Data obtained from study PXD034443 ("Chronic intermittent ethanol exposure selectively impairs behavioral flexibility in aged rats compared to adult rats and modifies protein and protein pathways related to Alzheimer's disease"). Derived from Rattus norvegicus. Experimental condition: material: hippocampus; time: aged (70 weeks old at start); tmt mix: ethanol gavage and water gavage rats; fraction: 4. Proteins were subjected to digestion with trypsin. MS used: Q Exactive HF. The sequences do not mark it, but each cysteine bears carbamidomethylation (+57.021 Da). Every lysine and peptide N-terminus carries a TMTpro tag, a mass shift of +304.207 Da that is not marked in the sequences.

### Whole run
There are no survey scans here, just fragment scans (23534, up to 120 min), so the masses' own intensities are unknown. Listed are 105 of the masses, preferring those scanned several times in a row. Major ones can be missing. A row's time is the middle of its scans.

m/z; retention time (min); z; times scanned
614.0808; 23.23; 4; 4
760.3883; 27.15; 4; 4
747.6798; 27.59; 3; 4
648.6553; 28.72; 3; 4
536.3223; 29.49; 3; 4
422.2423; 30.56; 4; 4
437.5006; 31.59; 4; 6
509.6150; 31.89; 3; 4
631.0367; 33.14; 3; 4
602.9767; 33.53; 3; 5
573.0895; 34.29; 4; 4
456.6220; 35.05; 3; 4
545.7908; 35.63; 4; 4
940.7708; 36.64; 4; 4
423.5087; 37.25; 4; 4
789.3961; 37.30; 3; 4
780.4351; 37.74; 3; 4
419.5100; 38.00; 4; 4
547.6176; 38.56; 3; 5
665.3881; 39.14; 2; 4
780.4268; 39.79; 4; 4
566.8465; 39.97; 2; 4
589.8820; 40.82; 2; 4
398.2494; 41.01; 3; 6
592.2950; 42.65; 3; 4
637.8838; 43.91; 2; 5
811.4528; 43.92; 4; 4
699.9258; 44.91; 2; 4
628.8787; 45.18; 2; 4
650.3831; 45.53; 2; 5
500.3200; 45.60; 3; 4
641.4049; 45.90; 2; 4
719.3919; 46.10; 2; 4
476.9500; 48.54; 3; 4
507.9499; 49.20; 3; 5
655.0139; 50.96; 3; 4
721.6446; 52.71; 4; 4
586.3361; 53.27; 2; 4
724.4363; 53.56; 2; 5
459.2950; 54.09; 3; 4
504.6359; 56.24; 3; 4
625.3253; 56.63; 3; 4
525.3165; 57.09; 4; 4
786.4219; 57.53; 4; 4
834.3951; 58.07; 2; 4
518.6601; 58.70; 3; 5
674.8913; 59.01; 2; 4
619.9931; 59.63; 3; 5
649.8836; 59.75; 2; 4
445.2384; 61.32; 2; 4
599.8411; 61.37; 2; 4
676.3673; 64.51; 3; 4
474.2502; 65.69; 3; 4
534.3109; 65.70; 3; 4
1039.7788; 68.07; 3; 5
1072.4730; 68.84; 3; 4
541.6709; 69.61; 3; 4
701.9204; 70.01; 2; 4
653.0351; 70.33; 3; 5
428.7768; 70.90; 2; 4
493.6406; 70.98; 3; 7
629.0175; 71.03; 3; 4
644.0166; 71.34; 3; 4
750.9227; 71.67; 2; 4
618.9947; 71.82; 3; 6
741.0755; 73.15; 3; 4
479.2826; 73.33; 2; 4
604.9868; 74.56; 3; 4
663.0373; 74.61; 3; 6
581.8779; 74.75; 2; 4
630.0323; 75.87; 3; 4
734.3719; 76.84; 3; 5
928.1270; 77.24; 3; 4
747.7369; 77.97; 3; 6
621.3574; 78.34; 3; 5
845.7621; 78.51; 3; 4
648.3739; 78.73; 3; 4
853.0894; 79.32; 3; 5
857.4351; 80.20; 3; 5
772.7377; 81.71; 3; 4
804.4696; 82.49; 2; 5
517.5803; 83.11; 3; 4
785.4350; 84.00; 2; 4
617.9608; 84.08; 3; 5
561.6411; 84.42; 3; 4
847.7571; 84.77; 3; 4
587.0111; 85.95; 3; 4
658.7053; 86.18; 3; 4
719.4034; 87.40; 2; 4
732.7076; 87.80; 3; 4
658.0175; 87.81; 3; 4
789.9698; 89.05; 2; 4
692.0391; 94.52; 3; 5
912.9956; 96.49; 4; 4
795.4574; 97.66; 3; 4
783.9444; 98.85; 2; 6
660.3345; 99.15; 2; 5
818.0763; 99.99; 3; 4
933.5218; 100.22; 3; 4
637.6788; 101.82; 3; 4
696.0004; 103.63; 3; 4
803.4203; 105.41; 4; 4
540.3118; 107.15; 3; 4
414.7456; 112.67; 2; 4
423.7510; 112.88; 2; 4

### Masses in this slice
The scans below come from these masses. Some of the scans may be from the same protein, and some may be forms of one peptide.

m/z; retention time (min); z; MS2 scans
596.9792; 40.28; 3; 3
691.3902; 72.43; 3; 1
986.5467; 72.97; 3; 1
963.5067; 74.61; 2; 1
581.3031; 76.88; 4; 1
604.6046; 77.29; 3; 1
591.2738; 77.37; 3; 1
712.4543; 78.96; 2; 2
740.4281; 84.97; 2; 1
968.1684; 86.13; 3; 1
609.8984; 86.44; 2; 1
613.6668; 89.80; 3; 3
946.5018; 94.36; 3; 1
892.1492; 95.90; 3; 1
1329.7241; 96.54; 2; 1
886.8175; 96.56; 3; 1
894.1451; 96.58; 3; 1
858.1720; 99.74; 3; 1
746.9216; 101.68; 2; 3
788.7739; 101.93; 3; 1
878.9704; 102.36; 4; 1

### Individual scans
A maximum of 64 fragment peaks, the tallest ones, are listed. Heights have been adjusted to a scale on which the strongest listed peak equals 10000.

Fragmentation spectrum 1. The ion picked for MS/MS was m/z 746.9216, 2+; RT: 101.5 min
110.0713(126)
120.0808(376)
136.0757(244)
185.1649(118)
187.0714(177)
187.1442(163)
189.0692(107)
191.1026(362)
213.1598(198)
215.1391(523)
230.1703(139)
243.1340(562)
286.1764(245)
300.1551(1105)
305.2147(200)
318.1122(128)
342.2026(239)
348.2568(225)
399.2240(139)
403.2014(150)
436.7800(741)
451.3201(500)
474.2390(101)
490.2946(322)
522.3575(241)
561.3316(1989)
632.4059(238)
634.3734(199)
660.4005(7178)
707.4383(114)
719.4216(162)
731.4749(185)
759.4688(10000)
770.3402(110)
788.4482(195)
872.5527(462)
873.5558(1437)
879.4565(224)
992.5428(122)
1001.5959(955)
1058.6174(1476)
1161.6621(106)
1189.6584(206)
Shortlist:
1. GGAAVVLEGMLTA - 99%
Source protein: Phenazine biosynthesis-like domain-containing protein (Pbld, Q68G31)
Identified fragments: b6 759.4688 | b5 660.4005 | b4 561.3316 | b9 1058.6174 | internal LEG 300.1551 | b8 1001.5959 | internal LE 243.1340 | internal LT 215.1391 | b7 872.5527 | y2 191.1026 | b3 490.2946 | y3-H2O 286.1764 | internal VLE 342.2026 | a5 632.4059 | b10 1189.6584 | whole tag 305.2147 | internal VL 213.1598 | a6 731.4749 | internal EG 187.0714 | internal LT-CO 187.1442 | internal GMLT 403.2014 | internal VLEG 399.2240 | internal EGM 318.1122 | internal VL-CO 185.1649 | internal GM 189.0692 | a10 1161.6621 | y5-H2O 474.2390

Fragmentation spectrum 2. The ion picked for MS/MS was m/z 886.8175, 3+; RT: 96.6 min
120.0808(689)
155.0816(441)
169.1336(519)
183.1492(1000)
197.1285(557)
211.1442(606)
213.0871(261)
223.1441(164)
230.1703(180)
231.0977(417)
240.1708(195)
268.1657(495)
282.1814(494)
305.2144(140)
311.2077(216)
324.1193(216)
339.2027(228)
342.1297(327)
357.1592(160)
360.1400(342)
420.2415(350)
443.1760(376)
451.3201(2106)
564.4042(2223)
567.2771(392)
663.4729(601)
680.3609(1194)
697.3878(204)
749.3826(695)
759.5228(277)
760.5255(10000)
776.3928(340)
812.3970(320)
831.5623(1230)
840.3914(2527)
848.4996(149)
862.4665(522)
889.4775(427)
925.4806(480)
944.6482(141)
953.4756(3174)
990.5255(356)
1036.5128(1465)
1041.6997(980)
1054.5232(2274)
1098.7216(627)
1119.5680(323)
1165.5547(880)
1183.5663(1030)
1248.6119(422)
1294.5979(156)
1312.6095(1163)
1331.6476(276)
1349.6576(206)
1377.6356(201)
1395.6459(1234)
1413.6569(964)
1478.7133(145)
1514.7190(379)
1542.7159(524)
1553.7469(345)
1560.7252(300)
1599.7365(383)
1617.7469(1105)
Shortlist:
1. DM(+15.99)LCITEETFGPLAPVIK - 99%
Source protein: a variant or close relative of Succinate-semialdehyde dehydrogenase, mitochondrial (Aldh5a1, P51650)
Identified fragments: y4 760.5255 | b5 953.4756 | b4 840.3914 | b6 1054.5232 | y2 564.4042 | y1 451.3201 | b6-H2O 1036.5128 | b9-H2O 1395.6459 | y5 831.5623 | b3 680.3609 | b8 1312.6095 | b11 1617.7469 | b7 1183.5663 | internal PL-CO 183.1492 | y7 1041.6997 | b9 1413.6569 | b7-H2O 1165.5547 | immonium F 120.0808 | y8 1098.7216 | internal PL 211.1442 | y3 663.4729 | internal PV 197.1285 | b10-H2O 1542.7159 | internal PV-CO 169.1336 | internal GPL 268.1657 | internal PLA 282.1814 | a5 925.4806 | internal GP 155.0816 | b5-CH4SO 889.4775 | b8-CH4SO 1248.6119 | internal TE 231.0977 | b2 567.2771 | b11-H2O 1599.7365 | b6-CH4SO 990.5255 | b1 420.2415 | b11-CH4SO 1553.7469 | internal TEE 360.1400 | b4-CH4SO 776.3928 | internal TEE-H2O 342.1297 | b7-CH4SO 1119.5680 | a4 812.3970 | b10 1560.7252 | internal TE-H2O 213.0871 | internal GPLA 339.2027 | b9-CH4SO 1349.6576 | b8-H2O 1294.5979 | y6 944.6482 | whole tag 305.2144

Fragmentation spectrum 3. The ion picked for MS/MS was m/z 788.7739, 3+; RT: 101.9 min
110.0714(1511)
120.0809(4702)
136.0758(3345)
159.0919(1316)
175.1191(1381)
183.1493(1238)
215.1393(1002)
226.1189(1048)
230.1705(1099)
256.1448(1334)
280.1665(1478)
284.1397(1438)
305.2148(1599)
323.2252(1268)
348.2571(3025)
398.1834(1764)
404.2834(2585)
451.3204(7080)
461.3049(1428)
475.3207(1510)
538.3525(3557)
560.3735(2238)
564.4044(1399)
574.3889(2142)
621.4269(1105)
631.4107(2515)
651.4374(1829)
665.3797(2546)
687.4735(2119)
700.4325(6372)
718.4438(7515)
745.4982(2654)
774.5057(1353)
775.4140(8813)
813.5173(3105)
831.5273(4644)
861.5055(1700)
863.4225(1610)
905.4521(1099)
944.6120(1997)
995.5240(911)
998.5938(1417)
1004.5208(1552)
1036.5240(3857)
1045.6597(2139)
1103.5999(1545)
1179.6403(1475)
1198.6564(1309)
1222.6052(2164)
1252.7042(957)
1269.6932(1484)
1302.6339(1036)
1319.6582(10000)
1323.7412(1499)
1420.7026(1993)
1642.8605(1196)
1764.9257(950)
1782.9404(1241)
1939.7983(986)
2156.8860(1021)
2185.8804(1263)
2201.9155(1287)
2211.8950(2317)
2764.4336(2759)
Shortlist:
1. VGVASIITPWNFPSAMITR - 99%
Source protein: Succinate-semialdehyde dehydrogenase, mitochondrial (Aldh5a1, P51650)
Identified fragments: y11 1319.6582 | y7 775.4140 | b5 718.4438 | b5-H2O 700.4325 | immonium F 120.0809 | b6 831.5273 | y9 1036.5240 | b6-H2O 813.5173 | b1 404.2834 | b4 631.4107 | b3 560.3735 | y10 1222.6052 | b8 1045.6597 | b7 944.6120 | y12 1420.7026 | internal PWN 398.1834 | whole tag 305.2148 | internal PW 284.1397 | b2 461.3049 | y1 175.1191 | internal PW-CO 256.1448 | immonium W 159.0919 | y8-NH3 905.4521 | y11-NH3 1302.6339 | internal IT 215.1393

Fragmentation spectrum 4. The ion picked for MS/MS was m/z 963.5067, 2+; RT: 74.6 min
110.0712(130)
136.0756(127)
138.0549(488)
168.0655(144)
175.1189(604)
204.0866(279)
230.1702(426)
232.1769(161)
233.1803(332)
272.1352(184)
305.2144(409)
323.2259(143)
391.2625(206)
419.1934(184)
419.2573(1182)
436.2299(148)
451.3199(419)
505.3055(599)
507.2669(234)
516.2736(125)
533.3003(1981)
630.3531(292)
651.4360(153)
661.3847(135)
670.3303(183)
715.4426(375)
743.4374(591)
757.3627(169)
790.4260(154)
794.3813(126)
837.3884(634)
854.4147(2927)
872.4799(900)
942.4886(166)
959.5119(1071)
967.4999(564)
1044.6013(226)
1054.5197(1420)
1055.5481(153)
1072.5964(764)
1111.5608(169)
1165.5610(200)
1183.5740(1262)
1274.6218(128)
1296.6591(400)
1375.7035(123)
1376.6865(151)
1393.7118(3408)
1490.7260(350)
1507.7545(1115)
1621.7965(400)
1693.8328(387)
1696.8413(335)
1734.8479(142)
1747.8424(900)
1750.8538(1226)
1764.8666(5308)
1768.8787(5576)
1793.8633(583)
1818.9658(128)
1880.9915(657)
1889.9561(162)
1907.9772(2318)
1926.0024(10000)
Shortlist:
1. NNPIESIPSYAFNR - 99%
Source protein: Leucine-rich repeat-containing protein 4 (Lrrc4, Q45R42) (or a close relative)
Identified fragments: p 1926.0024 | y12 1393.7118 | y7 854.4147 | b2 533.3003 | y10 1183.5740 | b1 419.2573 | y13 1507.7545 | b6 959.5119 | b5 872.4799 | b7 1072.5964 | y7-NH3 837.3884 | y1 175.1189 | a2 505.3055 | b4 743.4374 | y8 967.4999 | whole tag 305.2144 | y11 1296.6591 | a4 715.4426 | y13-NH3 1490.7260 | b3 630.3531 | y4 507.2669 | a7 1044.6013 | a1 391.2625 | y10-H2O 1165.5610 | y2-NH3 272.1352 | y7-NH3++ 419.1934 | y5 670.3303 | y6 757.3627 | b6-NH3 942.4886 | y12-NH3 1376.6865 | y3 436.2299 | immonium Y 136.0756 | b2-NH3 516.2736 | y12-H2O 1375.7035

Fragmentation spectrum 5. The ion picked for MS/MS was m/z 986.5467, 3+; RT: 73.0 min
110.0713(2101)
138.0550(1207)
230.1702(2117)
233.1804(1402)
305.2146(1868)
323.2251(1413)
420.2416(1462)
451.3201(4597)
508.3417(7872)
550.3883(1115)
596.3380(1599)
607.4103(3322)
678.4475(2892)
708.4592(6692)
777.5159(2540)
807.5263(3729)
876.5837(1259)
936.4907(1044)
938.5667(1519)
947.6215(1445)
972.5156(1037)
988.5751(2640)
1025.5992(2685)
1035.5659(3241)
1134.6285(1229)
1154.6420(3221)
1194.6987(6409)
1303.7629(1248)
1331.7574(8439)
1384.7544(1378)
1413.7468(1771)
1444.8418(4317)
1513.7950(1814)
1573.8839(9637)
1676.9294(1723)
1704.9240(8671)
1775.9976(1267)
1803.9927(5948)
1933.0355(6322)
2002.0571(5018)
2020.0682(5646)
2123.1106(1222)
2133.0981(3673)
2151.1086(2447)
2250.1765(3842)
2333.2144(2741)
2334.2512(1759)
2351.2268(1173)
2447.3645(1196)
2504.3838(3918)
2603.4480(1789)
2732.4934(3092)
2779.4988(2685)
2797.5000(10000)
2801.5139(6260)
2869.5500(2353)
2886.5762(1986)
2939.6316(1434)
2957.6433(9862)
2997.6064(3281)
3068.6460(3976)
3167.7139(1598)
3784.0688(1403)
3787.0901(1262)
Shortlist:
1. DLNKDHIEMVESMVTVGK - 99%
Source protein: Adenosine 5'-monophosphoramidase HINT3 (Hint3, Q8K3P7)
Identified fragments: p 2957.6433 | b8 1573.8839 | b9 1704.9240 | b6 1331.7574 | y2 508.3417 | y4 708.4592 | b5 1194.6987 | b11 1933.0355 | b10 1803.9927 | b12 2020.0682 | b12-H2O 2002.0571 | y1 451.3201 | b7 1444.8418 | b14 2250.1765 | y5 807.5263 | b13-H2O 2133.0981 | y3 607.4103 | y8 1154.6420 | b15-H2O 2333.2144 | y7 1025.5992 | b13 2151.1086 | immonium H 110.0713 | whole tag 305.2146 | y11 1513.7950 | a9 1676.9294 | y6 938.5667 | b1 420.2416 | y10 1384.7544 | a10 1775.9976 | a6 1303.7629 | a13 2123.1106 | b15 2351.2268

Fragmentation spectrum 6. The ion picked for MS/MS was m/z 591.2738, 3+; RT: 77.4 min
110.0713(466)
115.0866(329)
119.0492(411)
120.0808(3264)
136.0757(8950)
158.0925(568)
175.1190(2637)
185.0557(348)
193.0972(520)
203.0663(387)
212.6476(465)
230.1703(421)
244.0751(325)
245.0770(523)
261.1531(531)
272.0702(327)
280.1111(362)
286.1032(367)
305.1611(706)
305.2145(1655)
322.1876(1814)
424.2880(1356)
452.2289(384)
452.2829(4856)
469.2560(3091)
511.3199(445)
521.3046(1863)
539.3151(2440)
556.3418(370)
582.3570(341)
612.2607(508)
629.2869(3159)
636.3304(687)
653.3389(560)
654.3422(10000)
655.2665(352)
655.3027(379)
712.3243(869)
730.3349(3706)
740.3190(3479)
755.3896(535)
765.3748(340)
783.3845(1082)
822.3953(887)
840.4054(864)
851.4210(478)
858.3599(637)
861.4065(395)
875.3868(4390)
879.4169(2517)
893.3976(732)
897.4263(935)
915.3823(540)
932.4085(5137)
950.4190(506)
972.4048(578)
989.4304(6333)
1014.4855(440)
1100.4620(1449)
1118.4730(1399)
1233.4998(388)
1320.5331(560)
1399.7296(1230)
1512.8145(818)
Shortlist:
1. FSDEGGYT(-18.01)CFFR - 30%
Source protein: Myelin-oligodendrocyte glycoprotein (Mog, Q63345), if the peptide is right
Identified fragments: b3 654.3422 | immonium Y 136.0757 | y8 989.4304 | y7 932.4085 | b1 452.2829 | y6 875.3868 | immonium F 120.0808 | y4 629.2869 | y3 469.2560 | y1 175.1190 | b6-H2O 879.4169 | b2 539.3151 | b2-H2O 521.3046 | y2 322.1876 | whole tag 305.2145 | y9-H2O 1100.4620 | y9 1118.4730 | a1 424.2880 | b4 783.3845 | b6 897.4263 | b5-H2O 822.3953 | y5 712.3243 | b5 840.4054 | y2-NH3 305.1611 | b3-H2O 636.3304 | y6-NH3 858.3599 | y8-NH3 972.4048 | y1-NH3 158.0925 | y11 1320.5331 | y7-NH3 915.3823 | a4 755.3896 | internal DE 245.0770 | y4-NH3 612.2607 | a2 511.3199 | y10 1233.4998 | internal SD 203.0663 | y3-NH3 452.2289 | internal SD-H2O 185.0557 | b4-H2O 765.3748 | internal T(-18.01)C 244.0751

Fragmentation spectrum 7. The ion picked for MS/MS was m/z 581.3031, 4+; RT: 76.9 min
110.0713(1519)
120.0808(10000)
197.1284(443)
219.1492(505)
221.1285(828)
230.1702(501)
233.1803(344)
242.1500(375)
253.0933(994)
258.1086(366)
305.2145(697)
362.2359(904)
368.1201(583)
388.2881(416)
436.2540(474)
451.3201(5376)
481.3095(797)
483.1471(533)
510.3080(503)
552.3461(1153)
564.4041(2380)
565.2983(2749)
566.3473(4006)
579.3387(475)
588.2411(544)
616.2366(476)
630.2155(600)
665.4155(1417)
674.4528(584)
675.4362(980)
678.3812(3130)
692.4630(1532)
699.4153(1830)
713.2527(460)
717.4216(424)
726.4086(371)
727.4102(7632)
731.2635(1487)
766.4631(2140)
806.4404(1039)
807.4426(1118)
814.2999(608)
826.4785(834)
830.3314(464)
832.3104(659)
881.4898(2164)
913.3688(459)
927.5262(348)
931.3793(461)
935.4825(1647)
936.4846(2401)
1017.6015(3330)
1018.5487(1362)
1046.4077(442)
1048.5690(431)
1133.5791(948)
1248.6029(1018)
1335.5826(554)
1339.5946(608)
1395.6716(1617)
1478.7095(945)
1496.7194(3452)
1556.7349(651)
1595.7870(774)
Shortlist:
1. GFAFVTFDDHDTVDK - 99%
Source protein: Heterogeneous nuclear ribonucleoprotein A3 (Hnrnpa3, Q6URK4)
Identified fragments: immonium F 120.0808 | b4 727.4102 | y1 451.3201 | y2 566.3473 | y10 1496.7194 | y5 881.4898 | y4 766.4631 | a4 699.4153 | y9 1395.6716 | immonium H 110.0713 | y3 665.4155 | y6 1018.5487 | a3 552.3461 | y8 1248.6029 | internal DH 253.0933 | y7 1133.5791 | y10-H2O 1478.7095 | b1 362.2359 | b5 826.4785 | a2 481.3095 | y11 1595.7870 | whole tag 305.2145 | b11 1556.7349 | internal DDH 368.1201 | internal DDHD 483.1471 | b6 927.5262

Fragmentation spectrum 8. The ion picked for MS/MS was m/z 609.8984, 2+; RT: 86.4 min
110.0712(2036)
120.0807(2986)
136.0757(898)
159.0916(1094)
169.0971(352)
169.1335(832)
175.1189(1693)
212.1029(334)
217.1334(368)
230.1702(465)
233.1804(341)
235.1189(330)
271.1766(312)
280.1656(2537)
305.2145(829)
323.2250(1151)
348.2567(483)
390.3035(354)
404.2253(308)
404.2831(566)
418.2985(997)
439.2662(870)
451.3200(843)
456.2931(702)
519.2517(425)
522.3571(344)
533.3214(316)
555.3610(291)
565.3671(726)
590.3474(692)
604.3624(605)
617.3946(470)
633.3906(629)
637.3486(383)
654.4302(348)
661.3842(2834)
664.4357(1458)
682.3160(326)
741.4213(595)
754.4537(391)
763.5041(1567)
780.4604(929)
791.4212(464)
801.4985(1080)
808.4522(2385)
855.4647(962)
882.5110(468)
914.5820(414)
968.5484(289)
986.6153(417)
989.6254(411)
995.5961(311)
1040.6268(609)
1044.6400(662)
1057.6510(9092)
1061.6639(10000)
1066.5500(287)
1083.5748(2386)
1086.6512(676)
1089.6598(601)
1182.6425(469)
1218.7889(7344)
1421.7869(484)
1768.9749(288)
Shortlist:
1. LFVVPALR - 99%
Source protein: Gephyrin (Gphn, Q03555)
Identified fragments: p 1218.7889 | immonium F 120.0807 | y1 175.1189 | b4 763.5041 | b3 664.4357 | y7 801.4985 | b1 418.2985 | y4-NH3 439.2662 | whole tag 305.2145 | b2 565.3671 | y4 456.2931 | a1 390.3035 | y6 654.4302 | y2-NH3 271.1766 | y5 555.3610

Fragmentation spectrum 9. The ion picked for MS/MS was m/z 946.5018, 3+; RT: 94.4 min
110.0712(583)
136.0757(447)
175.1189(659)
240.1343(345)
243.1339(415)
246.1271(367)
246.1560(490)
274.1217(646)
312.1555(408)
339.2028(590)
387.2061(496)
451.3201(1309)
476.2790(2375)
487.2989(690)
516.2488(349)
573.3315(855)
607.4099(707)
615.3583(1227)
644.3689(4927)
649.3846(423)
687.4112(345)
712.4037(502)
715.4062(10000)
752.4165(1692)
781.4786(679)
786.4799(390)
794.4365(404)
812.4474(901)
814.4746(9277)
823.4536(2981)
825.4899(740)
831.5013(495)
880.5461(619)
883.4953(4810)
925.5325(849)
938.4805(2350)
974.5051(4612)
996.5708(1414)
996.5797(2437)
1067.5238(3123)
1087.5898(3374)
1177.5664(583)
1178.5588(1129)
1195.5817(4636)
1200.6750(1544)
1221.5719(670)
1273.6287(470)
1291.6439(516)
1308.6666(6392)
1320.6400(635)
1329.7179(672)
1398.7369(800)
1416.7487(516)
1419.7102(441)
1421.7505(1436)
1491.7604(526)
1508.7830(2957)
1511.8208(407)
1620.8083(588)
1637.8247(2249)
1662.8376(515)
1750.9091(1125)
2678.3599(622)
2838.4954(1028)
Shortlist:
1. GNPAAVCLLESILQEDAHQQIAR - 99%
Source protein: Phenazine biosynthesis-like domain-containing protein (Pbld, Q68G31)
Identified fragments: b5 715.4062 | b6 814.4746 | y11 1308.6666 | b4 644.3689 | y10 1195.5817 | b7 974.5051 | b8 1087.5898 | y9 1067.5238 | y7 823.4536 | y13 1508.7830 | b2 476.2790 | y8 938.4805 | y14 1637.8247 | y6 752.4165 | b9 1200.6750 | y12 1421.7505 | y5 615.3583 | y10-NH3 1178.5588 | y15 1750.9091 | b3 573.3315 | b11-H2O 1398.7369 | y4 487.2989 | b10 1329.7179 | y1 175.1189 | internal CL 274.1217 | internal PAAV 339.2028 | y14-NH3 1620.8083 | immonium H 110.0712 | y10-H2O 1177.5664 | y13-NH3 1491.7604 | b11 1416.7487 | y11-NH3 1291.6439 | internal CLL 387.2061 | y2 246.1560 | internal LE 243.1339 | b12-H2O 1511.8208 | a6 786.4799 | internal CL-CO 246.1271 | internal CLLE 516.2488 | a5 687.4112 | internal PAA 240.1343

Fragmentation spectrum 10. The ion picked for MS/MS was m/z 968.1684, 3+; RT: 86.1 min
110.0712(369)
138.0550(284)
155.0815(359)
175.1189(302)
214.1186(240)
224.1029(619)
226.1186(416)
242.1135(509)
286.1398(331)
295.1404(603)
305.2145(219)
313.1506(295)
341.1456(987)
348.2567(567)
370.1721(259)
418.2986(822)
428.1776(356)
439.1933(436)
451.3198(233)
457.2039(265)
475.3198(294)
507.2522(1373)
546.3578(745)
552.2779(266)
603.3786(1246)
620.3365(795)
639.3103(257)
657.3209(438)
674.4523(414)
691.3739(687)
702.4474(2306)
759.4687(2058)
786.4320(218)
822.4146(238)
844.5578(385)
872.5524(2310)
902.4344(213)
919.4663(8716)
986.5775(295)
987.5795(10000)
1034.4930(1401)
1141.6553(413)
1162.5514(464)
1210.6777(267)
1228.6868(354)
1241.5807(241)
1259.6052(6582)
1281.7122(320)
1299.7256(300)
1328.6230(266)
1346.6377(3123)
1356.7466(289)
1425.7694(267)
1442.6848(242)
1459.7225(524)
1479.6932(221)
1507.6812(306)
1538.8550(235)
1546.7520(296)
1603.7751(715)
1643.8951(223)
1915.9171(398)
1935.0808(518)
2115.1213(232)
Shortlist: no reliable match

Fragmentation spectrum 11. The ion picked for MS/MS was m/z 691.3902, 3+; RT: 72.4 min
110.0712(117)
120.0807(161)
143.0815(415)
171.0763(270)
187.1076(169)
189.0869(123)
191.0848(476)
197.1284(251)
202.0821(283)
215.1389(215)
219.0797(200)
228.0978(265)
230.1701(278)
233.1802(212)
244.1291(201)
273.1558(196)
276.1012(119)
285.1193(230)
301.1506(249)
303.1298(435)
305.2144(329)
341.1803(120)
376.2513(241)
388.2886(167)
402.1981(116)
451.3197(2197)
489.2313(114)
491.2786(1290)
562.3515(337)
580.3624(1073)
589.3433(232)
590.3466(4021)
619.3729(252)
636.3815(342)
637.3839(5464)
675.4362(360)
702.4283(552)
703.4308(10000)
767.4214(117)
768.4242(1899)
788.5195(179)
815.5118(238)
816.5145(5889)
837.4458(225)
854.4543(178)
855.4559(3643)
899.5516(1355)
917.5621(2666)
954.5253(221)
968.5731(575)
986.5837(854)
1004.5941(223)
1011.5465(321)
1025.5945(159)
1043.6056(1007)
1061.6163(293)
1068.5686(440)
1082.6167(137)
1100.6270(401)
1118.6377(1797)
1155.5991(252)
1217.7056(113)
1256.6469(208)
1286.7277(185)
Shortlist:
1. ADVIITSGGVSMGEK - 99%
Source protein: Gephyrin (Gphn, Q03555)
Identified fragments: b4 703.4308 | b5 816.5145 | y3 637.3839 | b3 590.3466 | y5 855.4559 | b6 917.5621 | y1 451.3197 | y4 768.4242 | b9 1118.6377 | b6-H2O 899.5516 | b2 491.2786 | y2 580.3624 | b8-H2O 1043.6056 | b7-H2O 986.5837 | internal SM-CO 191.0848 | y8 1068.5686 | internal TSGG 303.1298 | b9-H2O 1100.6270 | a4 675.4362 | a3 562.3515 | whole tag 305.2144 | y7 1011.5465 | b8 1061.6163 | internal SGG 202.0821 | internal TS-H2O 171.0763 | y9 1155.5991 | y3-H2O 619.3729 | internal IT-H2O 197.1284 | internal SGGV 301.1506 | b1 376.2513 | y5-H2O 837.4458 | b7 1004.5941 | y6 954.5253 | internal IT 215.1389 | y10 1256.6469 | internal GVS 244.1291 | internal SM 219.0797 | b11-H2O 1286.7277 | a5 788.5195 | internal VS 187.1076 | internal TS 189.0869 | internal SMG 276.1012 | b10 1217.7056

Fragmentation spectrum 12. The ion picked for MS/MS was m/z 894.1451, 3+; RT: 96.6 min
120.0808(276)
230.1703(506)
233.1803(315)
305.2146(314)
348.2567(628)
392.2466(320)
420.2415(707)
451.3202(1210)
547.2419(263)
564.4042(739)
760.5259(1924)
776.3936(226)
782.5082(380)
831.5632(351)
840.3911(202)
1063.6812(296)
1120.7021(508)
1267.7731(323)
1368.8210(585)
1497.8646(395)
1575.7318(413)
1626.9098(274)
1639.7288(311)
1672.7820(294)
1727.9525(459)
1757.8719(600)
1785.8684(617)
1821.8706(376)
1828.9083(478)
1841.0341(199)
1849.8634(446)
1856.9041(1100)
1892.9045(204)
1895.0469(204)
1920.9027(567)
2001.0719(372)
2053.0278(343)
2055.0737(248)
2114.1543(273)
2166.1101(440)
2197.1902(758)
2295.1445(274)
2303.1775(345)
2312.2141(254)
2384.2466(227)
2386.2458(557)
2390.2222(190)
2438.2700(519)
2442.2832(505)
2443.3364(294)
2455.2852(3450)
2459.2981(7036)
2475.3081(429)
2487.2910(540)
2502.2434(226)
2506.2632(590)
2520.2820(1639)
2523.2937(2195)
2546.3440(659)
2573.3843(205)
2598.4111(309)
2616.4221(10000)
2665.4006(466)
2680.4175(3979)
Shortlist: no peptide assigned

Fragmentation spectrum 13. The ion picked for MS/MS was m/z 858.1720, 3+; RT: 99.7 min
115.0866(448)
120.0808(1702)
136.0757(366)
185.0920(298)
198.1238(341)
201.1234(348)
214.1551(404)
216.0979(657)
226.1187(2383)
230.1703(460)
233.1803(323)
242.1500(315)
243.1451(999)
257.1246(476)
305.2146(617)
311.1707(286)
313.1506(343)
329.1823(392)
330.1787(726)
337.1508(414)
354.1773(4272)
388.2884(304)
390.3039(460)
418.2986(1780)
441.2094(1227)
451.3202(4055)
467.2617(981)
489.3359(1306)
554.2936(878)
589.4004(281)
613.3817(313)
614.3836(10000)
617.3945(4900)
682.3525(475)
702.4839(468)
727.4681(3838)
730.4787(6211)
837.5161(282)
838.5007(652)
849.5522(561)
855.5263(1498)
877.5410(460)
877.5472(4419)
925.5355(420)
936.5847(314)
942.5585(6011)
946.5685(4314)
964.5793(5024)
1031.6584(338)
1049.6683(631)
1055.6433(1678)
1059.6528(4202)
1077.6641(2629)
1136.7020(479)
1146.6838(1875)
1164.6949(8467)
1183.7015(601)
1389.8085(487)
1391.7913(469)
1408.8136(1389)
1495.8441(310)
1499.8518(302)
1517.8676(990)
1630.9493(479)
Shortlist:
1. IAQLFSISPQQISQIYK - 99%
Source protein: RCG50655 (Tfcp2, A6KCK2)
Identified fragments: y2 614.3836 | b8 1164.6949 | b4 730.4787 | y5 942.5585 | b6 964.5793 | b3 617.3945 | b5 877.5472 | b6-H2O 946.5685 | internal PQQ 354.1773 | b7-H2O 1059.6528 | y1 451.3202 | y3 727.4681 | b7 1077.6641 | internal PQ 226.1187 | b8-H2O 1146.6838 | b1 418.2986 | immonium F 120.0808 | y6 1055.6433 | y4 855.5263 | y9 1408.8136 | b2 489.3359 | internal SPQQ 441.2094 | b11 1517.8676 | internal PQQI 467.2617 | internal PQQIS 554.2936 | internal SQ 216.0979 | y4-NH3 838.5007 | a7 1049.6683 | whole tag 305.2146 | y7 1183.7015 | a5 849.5522 | b10 1389.8085 | b12 1630.9493 | a8 1136.7020 | internal QQ 257.1246 | internal PQQISQ 682.3525 | y9-NH3 1391.7913 | a4 702.4839 | a1 390.3039 | y5-NH3 925.5355 | internal QL-CO 214.1551 | internal QIS 329.1823 | immonium Y 136.0757 | internal SI 201.1234 | internal SPQ 313.1506 | internal PQ-CO 198.1238 | internal QL 242.1500 | a6 936.5847 | y10 1495.8441 | b11-H2O 1499.8518 | internal SP 185.0920 | internal QIS-H2O 311.1707 | y4-H2O 837.5161 | a3 589.4004

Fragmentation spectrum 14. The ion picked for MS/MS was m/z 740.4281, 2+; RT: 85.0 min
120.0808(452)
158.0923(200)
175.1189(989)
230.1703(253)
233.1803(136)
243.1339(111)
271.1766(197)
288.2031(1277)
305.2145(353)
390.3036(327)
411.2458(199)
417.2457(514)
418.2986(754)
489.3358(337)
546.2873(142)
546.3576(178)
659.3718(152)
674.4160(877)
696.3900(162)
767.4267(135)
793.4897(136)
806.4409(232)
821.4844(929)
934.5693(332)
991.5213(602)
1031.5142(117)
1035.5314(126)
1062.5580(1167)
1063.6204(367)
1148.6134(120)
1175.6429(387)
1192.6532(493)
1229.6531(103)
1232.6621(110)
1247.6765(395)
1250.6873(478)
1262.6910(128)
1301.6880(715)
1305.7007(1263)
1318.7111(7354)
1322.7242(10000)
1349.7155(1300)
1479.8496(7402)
Shortlist:
1. LAGQFLEELR - 99%
Source protein: Myelin-oligodendrocyte glycoprotein (Mog, Q63345)
Identified fragments: p 1479.8496 | y2 288.2031 | y9 1062.5580 | y1 175.1189 | b5 821.4844 | b4 674.4160 | b1 418.2986 | y8 991.5213 | y3 417.2457 | b8 1192.6532 | immonium F 120.0808 | b7 1063.6204 | whole tag 305.2145 | b2 489.3358 | b6 934.5693 | a1 390.3036 | y6 806.4409 | y1-NH3 158.0923 | y2-NH3 271.1766 | b3 546.3576 | y5 659.3718 | y4 546.2873 | a5 793.4897

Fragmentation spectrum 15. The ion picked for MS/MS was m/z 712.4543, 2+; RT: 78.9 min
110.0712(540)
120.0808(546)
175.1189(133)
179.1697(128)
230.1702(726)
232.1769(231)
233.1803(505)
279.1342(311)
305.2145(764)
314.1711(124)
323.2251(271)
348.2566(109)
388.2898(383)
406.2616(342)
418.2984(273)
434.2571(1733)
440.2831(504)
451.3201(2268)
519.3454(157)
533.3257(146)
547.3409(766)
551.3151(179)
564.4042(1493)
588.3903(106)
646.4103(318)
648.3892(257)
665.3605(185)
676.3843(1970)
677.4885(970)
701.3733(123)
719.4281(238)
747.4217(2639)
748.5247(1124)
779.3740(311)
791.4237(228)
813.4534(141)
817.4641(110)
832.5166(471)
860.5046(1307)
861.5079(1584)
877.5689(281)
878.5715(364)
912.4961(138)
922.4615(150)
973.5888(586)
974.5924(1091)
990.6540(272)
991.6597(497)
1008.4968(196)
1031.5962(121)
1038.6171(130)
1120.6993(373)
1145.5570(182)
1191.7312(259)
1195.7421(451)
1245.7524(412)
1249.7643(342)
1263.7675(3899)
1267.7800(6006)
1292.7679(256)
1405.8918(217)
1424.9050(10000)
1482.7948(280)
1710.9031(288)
Shortlist:
1. ELEALLK - 99%
Source protein: Dihydroorotate dehydrogenase (quinone), mitochondrial (Dhodh, Q63707)
Identified fragments: b4 747.4217 | y1 451.3201 | b3 676.3843 | b1 434.2571 | y2 564.4042 | b5 860.5046 | y4 748.5247 | y3 677.4885 | b2 547.3409 | whole tag 305.2145 | b6 973.5888 | a1 406.2616 | y5 877.5689 | y6 990.6540 | a3 648.3892 | a4 719.4281 | a2 519.3454 | internal LEA 314.1711

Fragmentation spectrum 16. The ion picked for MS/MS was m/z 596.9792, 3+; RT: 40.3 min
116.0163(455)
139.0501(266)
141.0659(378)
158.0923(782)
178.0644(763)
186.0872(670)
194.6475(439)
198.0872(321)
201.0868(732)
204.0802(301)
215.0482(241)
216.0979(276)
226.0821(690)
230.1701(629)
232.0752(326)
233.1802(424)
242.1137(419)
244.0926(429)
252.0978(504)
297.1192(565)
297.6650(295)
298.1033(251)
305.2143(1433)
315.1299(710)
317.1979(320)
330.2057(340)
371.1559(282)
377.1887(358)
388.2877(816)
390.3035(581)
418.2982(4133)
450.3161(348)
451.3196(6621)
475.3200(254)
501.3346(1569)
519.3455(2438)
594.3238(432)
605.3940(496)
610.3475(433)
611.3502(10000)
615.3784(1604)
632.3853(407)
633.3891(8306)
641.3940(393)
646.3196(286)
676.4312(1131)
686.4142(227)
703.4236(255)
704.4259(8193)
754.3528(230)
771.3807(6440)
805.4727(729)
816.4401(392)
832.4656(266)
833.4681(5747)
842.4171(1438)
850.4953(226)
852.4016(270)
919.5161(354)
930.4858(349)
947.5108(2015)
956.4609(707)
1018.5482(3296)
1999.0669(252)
Shortlist:
1. LTNAENACCK - 99%
Source protein: RAP1 GTPase activating protein 2 (Rap1gap2, A0A8I6AMZ1)
Identified fragments: y2 611.3502 | b3 633.3891 | b4 704.4259 | y1 451.3196 | y3 771.3807 | b5 833.4681 | b1 418.2982 | b7 1018.5482 | b2 519.3455 | b6 947.5108 | b3-H2O 615.3784 | b2-H2O 501.3346 | y4 842.4171 | whole tag 305.2143 | a4 676.4312 | internal NA-CO 158.0923 | internal AE 201.0868 | a5 805.4727 | internal NAE 315.1299 | y5 956.4609 | internal EN-H2O 226.0821 | internal NA 186.0872 | a1 390.3035 | internal NAE-H2O 297.1192 | a3 605.3940 | y2-NH3 594.3238 | internal EN 244.0926 | b5-NH3 816.4401 | a6 919.5161 | b6-NH3 930.4858 | internal AC 232.0752 | internal TN-H2O 198.0872 | internal AC-CO 204.0802 | y2-NH3++ 297.6650 | internal TN 216.0979 | y3-NH3 754.3528 | b4-H2O 686.4142

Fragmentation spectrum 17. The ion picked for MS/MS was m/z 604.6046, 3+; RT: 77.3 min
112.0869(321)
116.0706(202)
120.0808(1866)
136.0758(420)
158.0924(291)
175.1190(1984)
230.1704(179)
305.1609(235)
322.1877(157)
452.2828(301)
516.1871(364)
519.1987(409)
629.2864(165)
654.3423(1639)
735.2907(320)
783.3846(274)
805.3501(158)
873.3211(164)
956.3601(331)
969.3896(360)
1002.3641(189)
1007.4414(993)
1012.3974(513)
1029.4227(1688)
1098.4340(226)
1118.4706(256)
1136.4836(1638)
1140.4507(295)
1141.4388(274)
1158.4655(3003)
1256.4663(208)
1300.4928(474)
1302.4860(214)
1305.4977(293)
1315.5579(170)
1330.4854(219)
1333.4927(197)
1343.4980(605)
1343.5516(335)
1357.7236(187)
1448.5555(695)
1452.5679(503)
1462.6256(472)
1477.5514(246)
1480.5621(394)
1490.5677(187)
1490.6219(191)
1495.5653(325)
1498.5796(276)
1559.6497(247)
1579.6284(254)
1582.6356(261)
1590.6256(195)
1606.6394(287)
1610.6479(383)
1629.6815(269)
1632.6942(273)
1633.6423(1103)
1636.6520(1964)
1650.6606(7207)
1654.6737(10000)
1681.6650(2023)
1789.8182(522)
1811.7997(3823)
Shortlist:
1. FSDEGGYTCFFR and a sodium ion in place of a proton (+21.982 Da), position not fixed by the fragments - 90%
Source protein: Myelin-oligodendrocyte glycoprotein (Mog, Q63345)
Identified fragments: p 1811.7997 | y9 1158.4655 | y1 175.1190 | immonium F 120.0808 | b3 654.3423 | y8 1007.4414 | y11-NH3 1343.4980 | a10 1462.6256 | immonium Y 136.0758 | b9 1343.5516 | immonium R-NH3 112.0869 | b1 452.2828 | y9-H2O 1140.4507 | y1-NH3 158.0924 | y9-NH3 1141.4388 | y2-NH3 305.1609 | y10-NH3 1256.4663 | b10 1490.6219 | a9 1315.5579 | y4 629.2864 | y2 322.1877

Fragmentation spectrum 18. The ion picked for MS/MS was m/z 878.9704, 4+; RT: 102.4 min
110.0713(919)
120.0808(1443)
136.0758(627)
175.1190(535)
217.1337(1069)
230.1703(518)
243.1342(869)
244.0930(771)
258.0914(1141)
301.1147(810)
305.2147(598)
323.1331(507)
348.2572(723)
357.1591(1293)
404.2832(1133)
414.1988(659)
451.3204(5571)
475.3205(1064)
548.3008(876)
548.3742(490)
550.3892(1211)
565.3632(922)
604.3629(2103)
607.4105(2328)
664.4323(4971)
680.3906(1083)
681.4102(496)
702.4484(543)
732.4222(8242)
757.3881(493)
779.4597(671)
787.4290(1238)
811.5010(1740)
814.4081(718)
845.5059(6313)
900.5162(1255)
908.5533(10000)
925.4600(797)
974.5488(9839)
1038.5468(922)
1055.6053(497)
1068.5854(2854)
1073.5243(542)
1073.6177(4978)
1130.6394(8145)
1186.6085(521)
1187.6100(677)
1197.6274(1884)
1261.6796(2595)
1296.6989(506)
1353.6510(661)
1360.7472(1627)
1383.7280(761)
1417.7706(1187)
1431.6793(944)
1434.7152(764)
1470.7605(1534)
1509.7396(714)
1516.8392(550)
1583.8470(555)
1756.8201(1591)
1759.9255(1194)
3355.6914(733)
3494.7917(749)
Shortlist:
1. VAEQLEVGMVGVNEGLISSVECPFGGVK - 99%
Source protein: Succinate-semialdehyde dehydrogenase, mitochondrial (Aldh5a1, P51650)
Identified fragments: y6 908.5533 | b6 974.5488 | b4 732.4222 | b8 1130.6394 | b5 845.5059 | y1 451.3204 | b7 1073.6177 | y4 664.4323 | y7 1068.5854 | b9 1261.6796 | y3 607.4105 | b3 604.3629 | y8 1197.6274 | y5 811.5010 | b10 1360.7472 | y11 1470.7605 | immonium F 120.0808 | y2 550.3892 | b14 1759.9255 | b11 1417.7706 | internal CP 258.0914 | b1 404.2832 | b2 475.3205 | internal LE 243.1342 | internal NEG 301.1147 | internal NE 244.0930 | y10 1383.7280 | internal NEGL 414.1988 | whole tag 305.2147 | y12 1583.8470 | b12 1516.8392 | y9 1296.6989 | b7-H2O 1055.6053

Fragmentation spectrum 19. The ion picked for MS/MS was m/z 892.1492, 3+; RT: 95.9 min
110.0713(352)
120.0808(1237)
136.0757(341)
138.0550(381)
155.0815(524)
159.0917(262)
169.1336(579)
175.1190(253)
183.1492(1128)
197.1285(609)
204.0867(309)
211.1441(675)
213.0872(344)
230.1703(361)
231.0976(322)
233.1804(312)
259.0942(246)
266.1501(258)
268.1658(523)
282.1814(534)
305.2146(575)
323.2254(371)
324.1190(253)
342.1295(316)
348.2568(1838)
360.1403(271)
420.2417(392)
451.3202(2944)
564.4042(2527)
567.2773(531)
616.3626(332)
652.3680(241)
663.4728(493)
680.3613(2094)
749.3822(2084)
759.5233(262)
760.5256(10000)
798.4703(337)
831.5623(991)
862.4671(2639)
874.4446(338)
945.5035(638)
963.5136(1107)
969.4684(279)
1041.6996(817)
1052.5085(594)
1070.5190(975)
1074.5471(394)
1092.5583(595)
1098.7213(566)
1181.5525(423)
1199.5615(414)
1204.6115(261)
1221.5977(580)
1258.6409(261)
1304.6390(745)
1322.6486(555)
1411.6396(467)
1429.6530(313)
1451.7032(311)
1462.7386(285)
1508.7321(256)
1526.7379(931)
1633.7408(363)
Against scan 2, the neutral mass is about 16.00 Da heavier. The peaks in common include scan 2's b1, y1, y2, y3, y4, y5, y7 and y8. Shifted by that mass: scan 2's b5 to 969.4684, b6 to 1070.5190, b7 to 1199.5615, b9 to 1429.6530, b11 to 1633.7408.
Shortlist:
1. DM(+31.99)LCITEETFGPLAPVIK - 90%
Source protein: a variant or close relative of Succinate-semialdehyde dehydrogenase, mitochondrial (Aldh5a1, P51650)
Identified fragments: y4 760.5256 | y1 451.3202 | y2 564.4042 | immonium F 120.0808 | internal PL-CO 183.1492 | y5 831.5623 | b6 1070.5190 | y7 1041.6996 | internal PL 211.1441 | internal PV 197.1285 | b6-H2O 1052.5085 | internal PV-CO 169.1336 | whole tag 305.2146 | y8 1098.7213 | internal PLA 282.1814 | internal GP 155.0815 | internal GPL 268.1658 | y3 663.4728 | b9-H2O 1411.6396 | b7-H2O 1181.5525 | b7 1199.5615 | b1 420.2417 | b11 1633.7408 | internal TE-H2O 213.0872 | internal TE 231.0976 | internal TEE-H2O 342.1295 | b9 1429.6530 | b5 969.4684 | internal TEE 360.1403 | internal EE 259.0942

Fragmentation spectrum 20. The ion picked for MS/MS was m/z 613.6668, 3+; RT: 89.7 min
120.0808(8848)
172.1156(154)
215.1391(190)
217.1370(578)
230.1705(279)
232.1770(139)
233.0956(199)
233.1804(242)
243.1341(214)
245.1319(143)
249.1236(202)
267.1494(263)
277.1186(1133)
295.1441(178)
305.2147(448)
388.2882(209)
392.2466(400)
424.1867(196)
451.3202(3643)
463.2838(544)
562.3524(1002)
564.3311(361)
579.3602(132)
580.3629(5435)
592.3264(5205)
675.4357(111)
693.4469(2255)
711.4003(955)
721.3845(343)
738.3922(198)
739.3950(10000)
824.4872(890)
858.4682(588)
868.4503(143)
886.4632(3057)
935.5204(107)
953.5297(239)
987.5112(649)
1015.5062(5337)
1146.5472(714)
Shortlist:
1. SAEFFEMLEK - 99%
Source protein: RAP1 GTPase activating protein 2 (Rap1gap2, A0A8I6AMZ1)
Identified fragments: b4 739.3950 | immonium F 120.0808 | y2 580.3629 | b6 1015.5062 | b3 592.3264 | y1 451.3202 | b5 886.4632 | y3 693.4469 | internal EF 277.1186 | y2-H2O 562.3524 | a4 711.4003 | y4 824.4872 | b7 1146.5472 | a6 987.5112 | a5 858.4682 | internal ML-CO 217.1370 | b2 463.2838 | whole tag 305.2147 | b1 392.2466 | a3 564.3311 | b4-H2O 721.3845 | internal FF-CO 267.1494 | y5 953.5297 | internal LE 243.1341 | internal EF-CO 249.1236 | internal EFF 424.1867 | internal LE-CO 215.1391 | internal FF 295.1441 | b5-H2O 868.4503 | internal ML 245.1319 | y3-H2O 675.4357 | y5-H2O 935.5204

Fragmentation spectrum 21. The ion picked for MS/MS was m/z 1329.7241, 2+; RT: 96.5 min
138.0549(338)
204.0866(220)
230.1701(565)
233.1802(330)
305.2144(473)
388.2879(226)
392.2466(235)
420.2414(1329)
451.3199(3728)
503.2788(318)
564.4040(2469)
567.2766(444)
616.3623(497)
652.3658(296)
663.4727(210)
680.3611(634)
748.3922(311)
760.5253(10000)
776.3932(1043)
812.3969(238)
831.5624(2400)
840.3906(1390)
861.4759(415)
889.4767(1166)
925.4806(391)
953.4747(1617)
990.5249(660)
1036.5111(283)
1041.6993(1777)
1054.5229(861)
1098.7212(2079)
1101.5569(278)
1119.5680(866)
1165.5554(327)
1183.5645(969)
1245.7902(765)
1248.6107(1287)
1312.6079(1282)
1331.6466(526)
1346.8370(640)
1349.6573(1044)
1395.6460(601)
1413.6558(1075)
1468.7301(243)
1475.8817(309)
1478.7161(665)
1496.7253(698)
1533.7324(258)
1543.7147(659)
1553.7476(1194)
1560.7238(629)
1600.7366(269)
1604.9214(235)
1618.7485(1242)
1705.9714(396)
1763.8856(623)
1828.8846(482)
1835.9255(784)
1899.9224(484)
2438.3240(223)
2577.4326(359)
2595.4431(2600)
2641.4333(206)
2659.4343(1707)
Same neutral mass as scan 2, at another charge and at about the same time. Recurring here: that scan's b10, y1, y2, y3, y4, y5, y7 and y8.
Shortlist:
1. DM(+15.99)LCITEETFGPLAPVIK - 99%
Source protein: a variant or close relative of Succinate-semialdehyde dehydrogenase, mitochondrial (Aldh5a1, P51650)
Identified fragments: y4 760.5253 | y1 451.3199 | y2 564.4040 | y5 831.5624 | y8 1098.7212 | y7 1041.6993 | b5 953.4747 | b4 840.3906 | b1 420.2414 | b8-CH4SO 1248.6107 | b8 1312.6079 | b11-CH4SO 1553.7476 | b5-CH4SO 889.4767 | b9 1413.6558 | b9-CH4SO 1349.6573 | b4-CH4SO 776.3932 | b7 1183.5645 | b7-CH4SO 1119.5680 | b6 1054.5229 | y9 1245.7902 | b10-CH4SO 1496.7253 | b6-CH4SO 990.5249 | y10 1346.8370 | b3 680.3611 | b10 1560.7238 | b13-CH4SO 1763.8856 | b9-H2O 1395.6460 | b3-CH4SO 616.3623 | whole tag 305.2144 | b2 567.2766 | y13 1705.9714 | a5 925.4806 | b7-H2O 1165.5554 | b2-CH4SO 503.2788 | y11 1475.8817 | a3 652.3658 | b6-H2O 1036.5111 | a4 812.3969 | y12 1604.9214 | a1 392.2466 | y3 663.4727

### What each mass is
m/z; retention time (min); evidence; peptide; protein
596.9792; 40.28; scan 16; LTNAENACCK; Rap1gap2
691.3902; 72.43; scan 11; ADVIITSGGVSMGEK; Gphn
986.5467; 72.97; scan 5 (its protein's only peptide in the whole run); DLNKDHIEMVESMVTVGK; Hint3 (rests on one peptide)
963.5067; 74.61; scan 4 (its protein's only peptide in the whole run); NNPIESIPSYAFNR; Lrrc4 (or a close relative) (rests on one peptide)
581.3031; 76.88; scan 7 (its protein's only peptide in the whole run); GFAFVTFDDHDTVDK; Hnrnpa3 (rests on one peptide)
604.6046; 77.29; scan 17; FSDEGGYTCFFR with a sodium ion in place of a proton (+21.982 Da) (unlocalised); Mog
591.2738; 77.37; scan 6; FSDEGGYT(-18.01)CFFR (only a guess); Mog, if the peptide is right
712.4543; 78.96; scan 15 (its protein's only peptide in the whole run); ELEALLK; Dhodh (rests on one peptide)
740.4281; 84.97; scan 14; LAGQFLEELR; Mog
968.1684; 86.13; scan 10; not assigned; -
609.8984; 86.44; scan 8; LFVVPALR; Gphn
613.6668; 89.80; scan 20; SAEFFEMLEK; Rap1gap2
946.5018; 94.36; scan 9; GNPAAVCLLESILQEDAHQQIAR; Pbld
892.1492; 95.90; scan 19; DM(+31.99)LCITEETFGPLAPVIK; a variant or close relative of Aldh5a1
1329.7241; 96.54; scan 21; DM(+15.99)LCITEETFGPLAPVIK; a variant or close relative of Aldh5a1
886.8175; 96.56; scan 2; DM(+15.99)LCITEETFGPLAPVIK; a variant or close relative of Aldh5a1
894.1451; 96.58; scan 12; not assigned; -
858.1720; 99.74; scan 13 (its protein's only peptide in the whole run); IAQLFSISPQQISQIYK; Tfcp2 (rests on one peptide)
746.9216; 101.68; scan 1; GGAAVVLEGMLTA; Pbld
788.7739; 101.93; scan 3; VGVASIITPWNFPSAMITR; Aldh5a1
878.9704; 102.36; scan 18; VAEQLEVGMVGVNEGLISSVECPFGGVK; Aldh5a1

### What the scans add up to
- Scans 1 and 9: 2 peptides of Phenazine biosynthesis-like domain-containing protein (Pbld, Q68G31). These scans cover residues 18-40 and 276-288 of its 288 residues.
- Scans 2, 3, 18, 19 and 21: 3 peptides of Succinate-semialdehyde dehydrogenase, mitochondrial (Aldh5a1, P51650) or of its close relatives.
- Scans 8 and 11: 2 peptides of Gephyrin (Gphn, Q03555). These scans cover residues 597-611 and 669-676 of its 768 residues.
- Scans 14 and 17: 2 peptides of Myelin-oligodendrocyte glycoprotein (Mog, Q63345). These scans cover residues 117-128 and 233-242 of its 245 residues. Scan 6 may belong here too.
- Scans 16 and 20: 2 peptides of RAP1 GTPase activating protein 2 (Rap1gap2, A0A8I6AMZ1). These scans cover residues 133-142 and 513-522 of its 808 residues.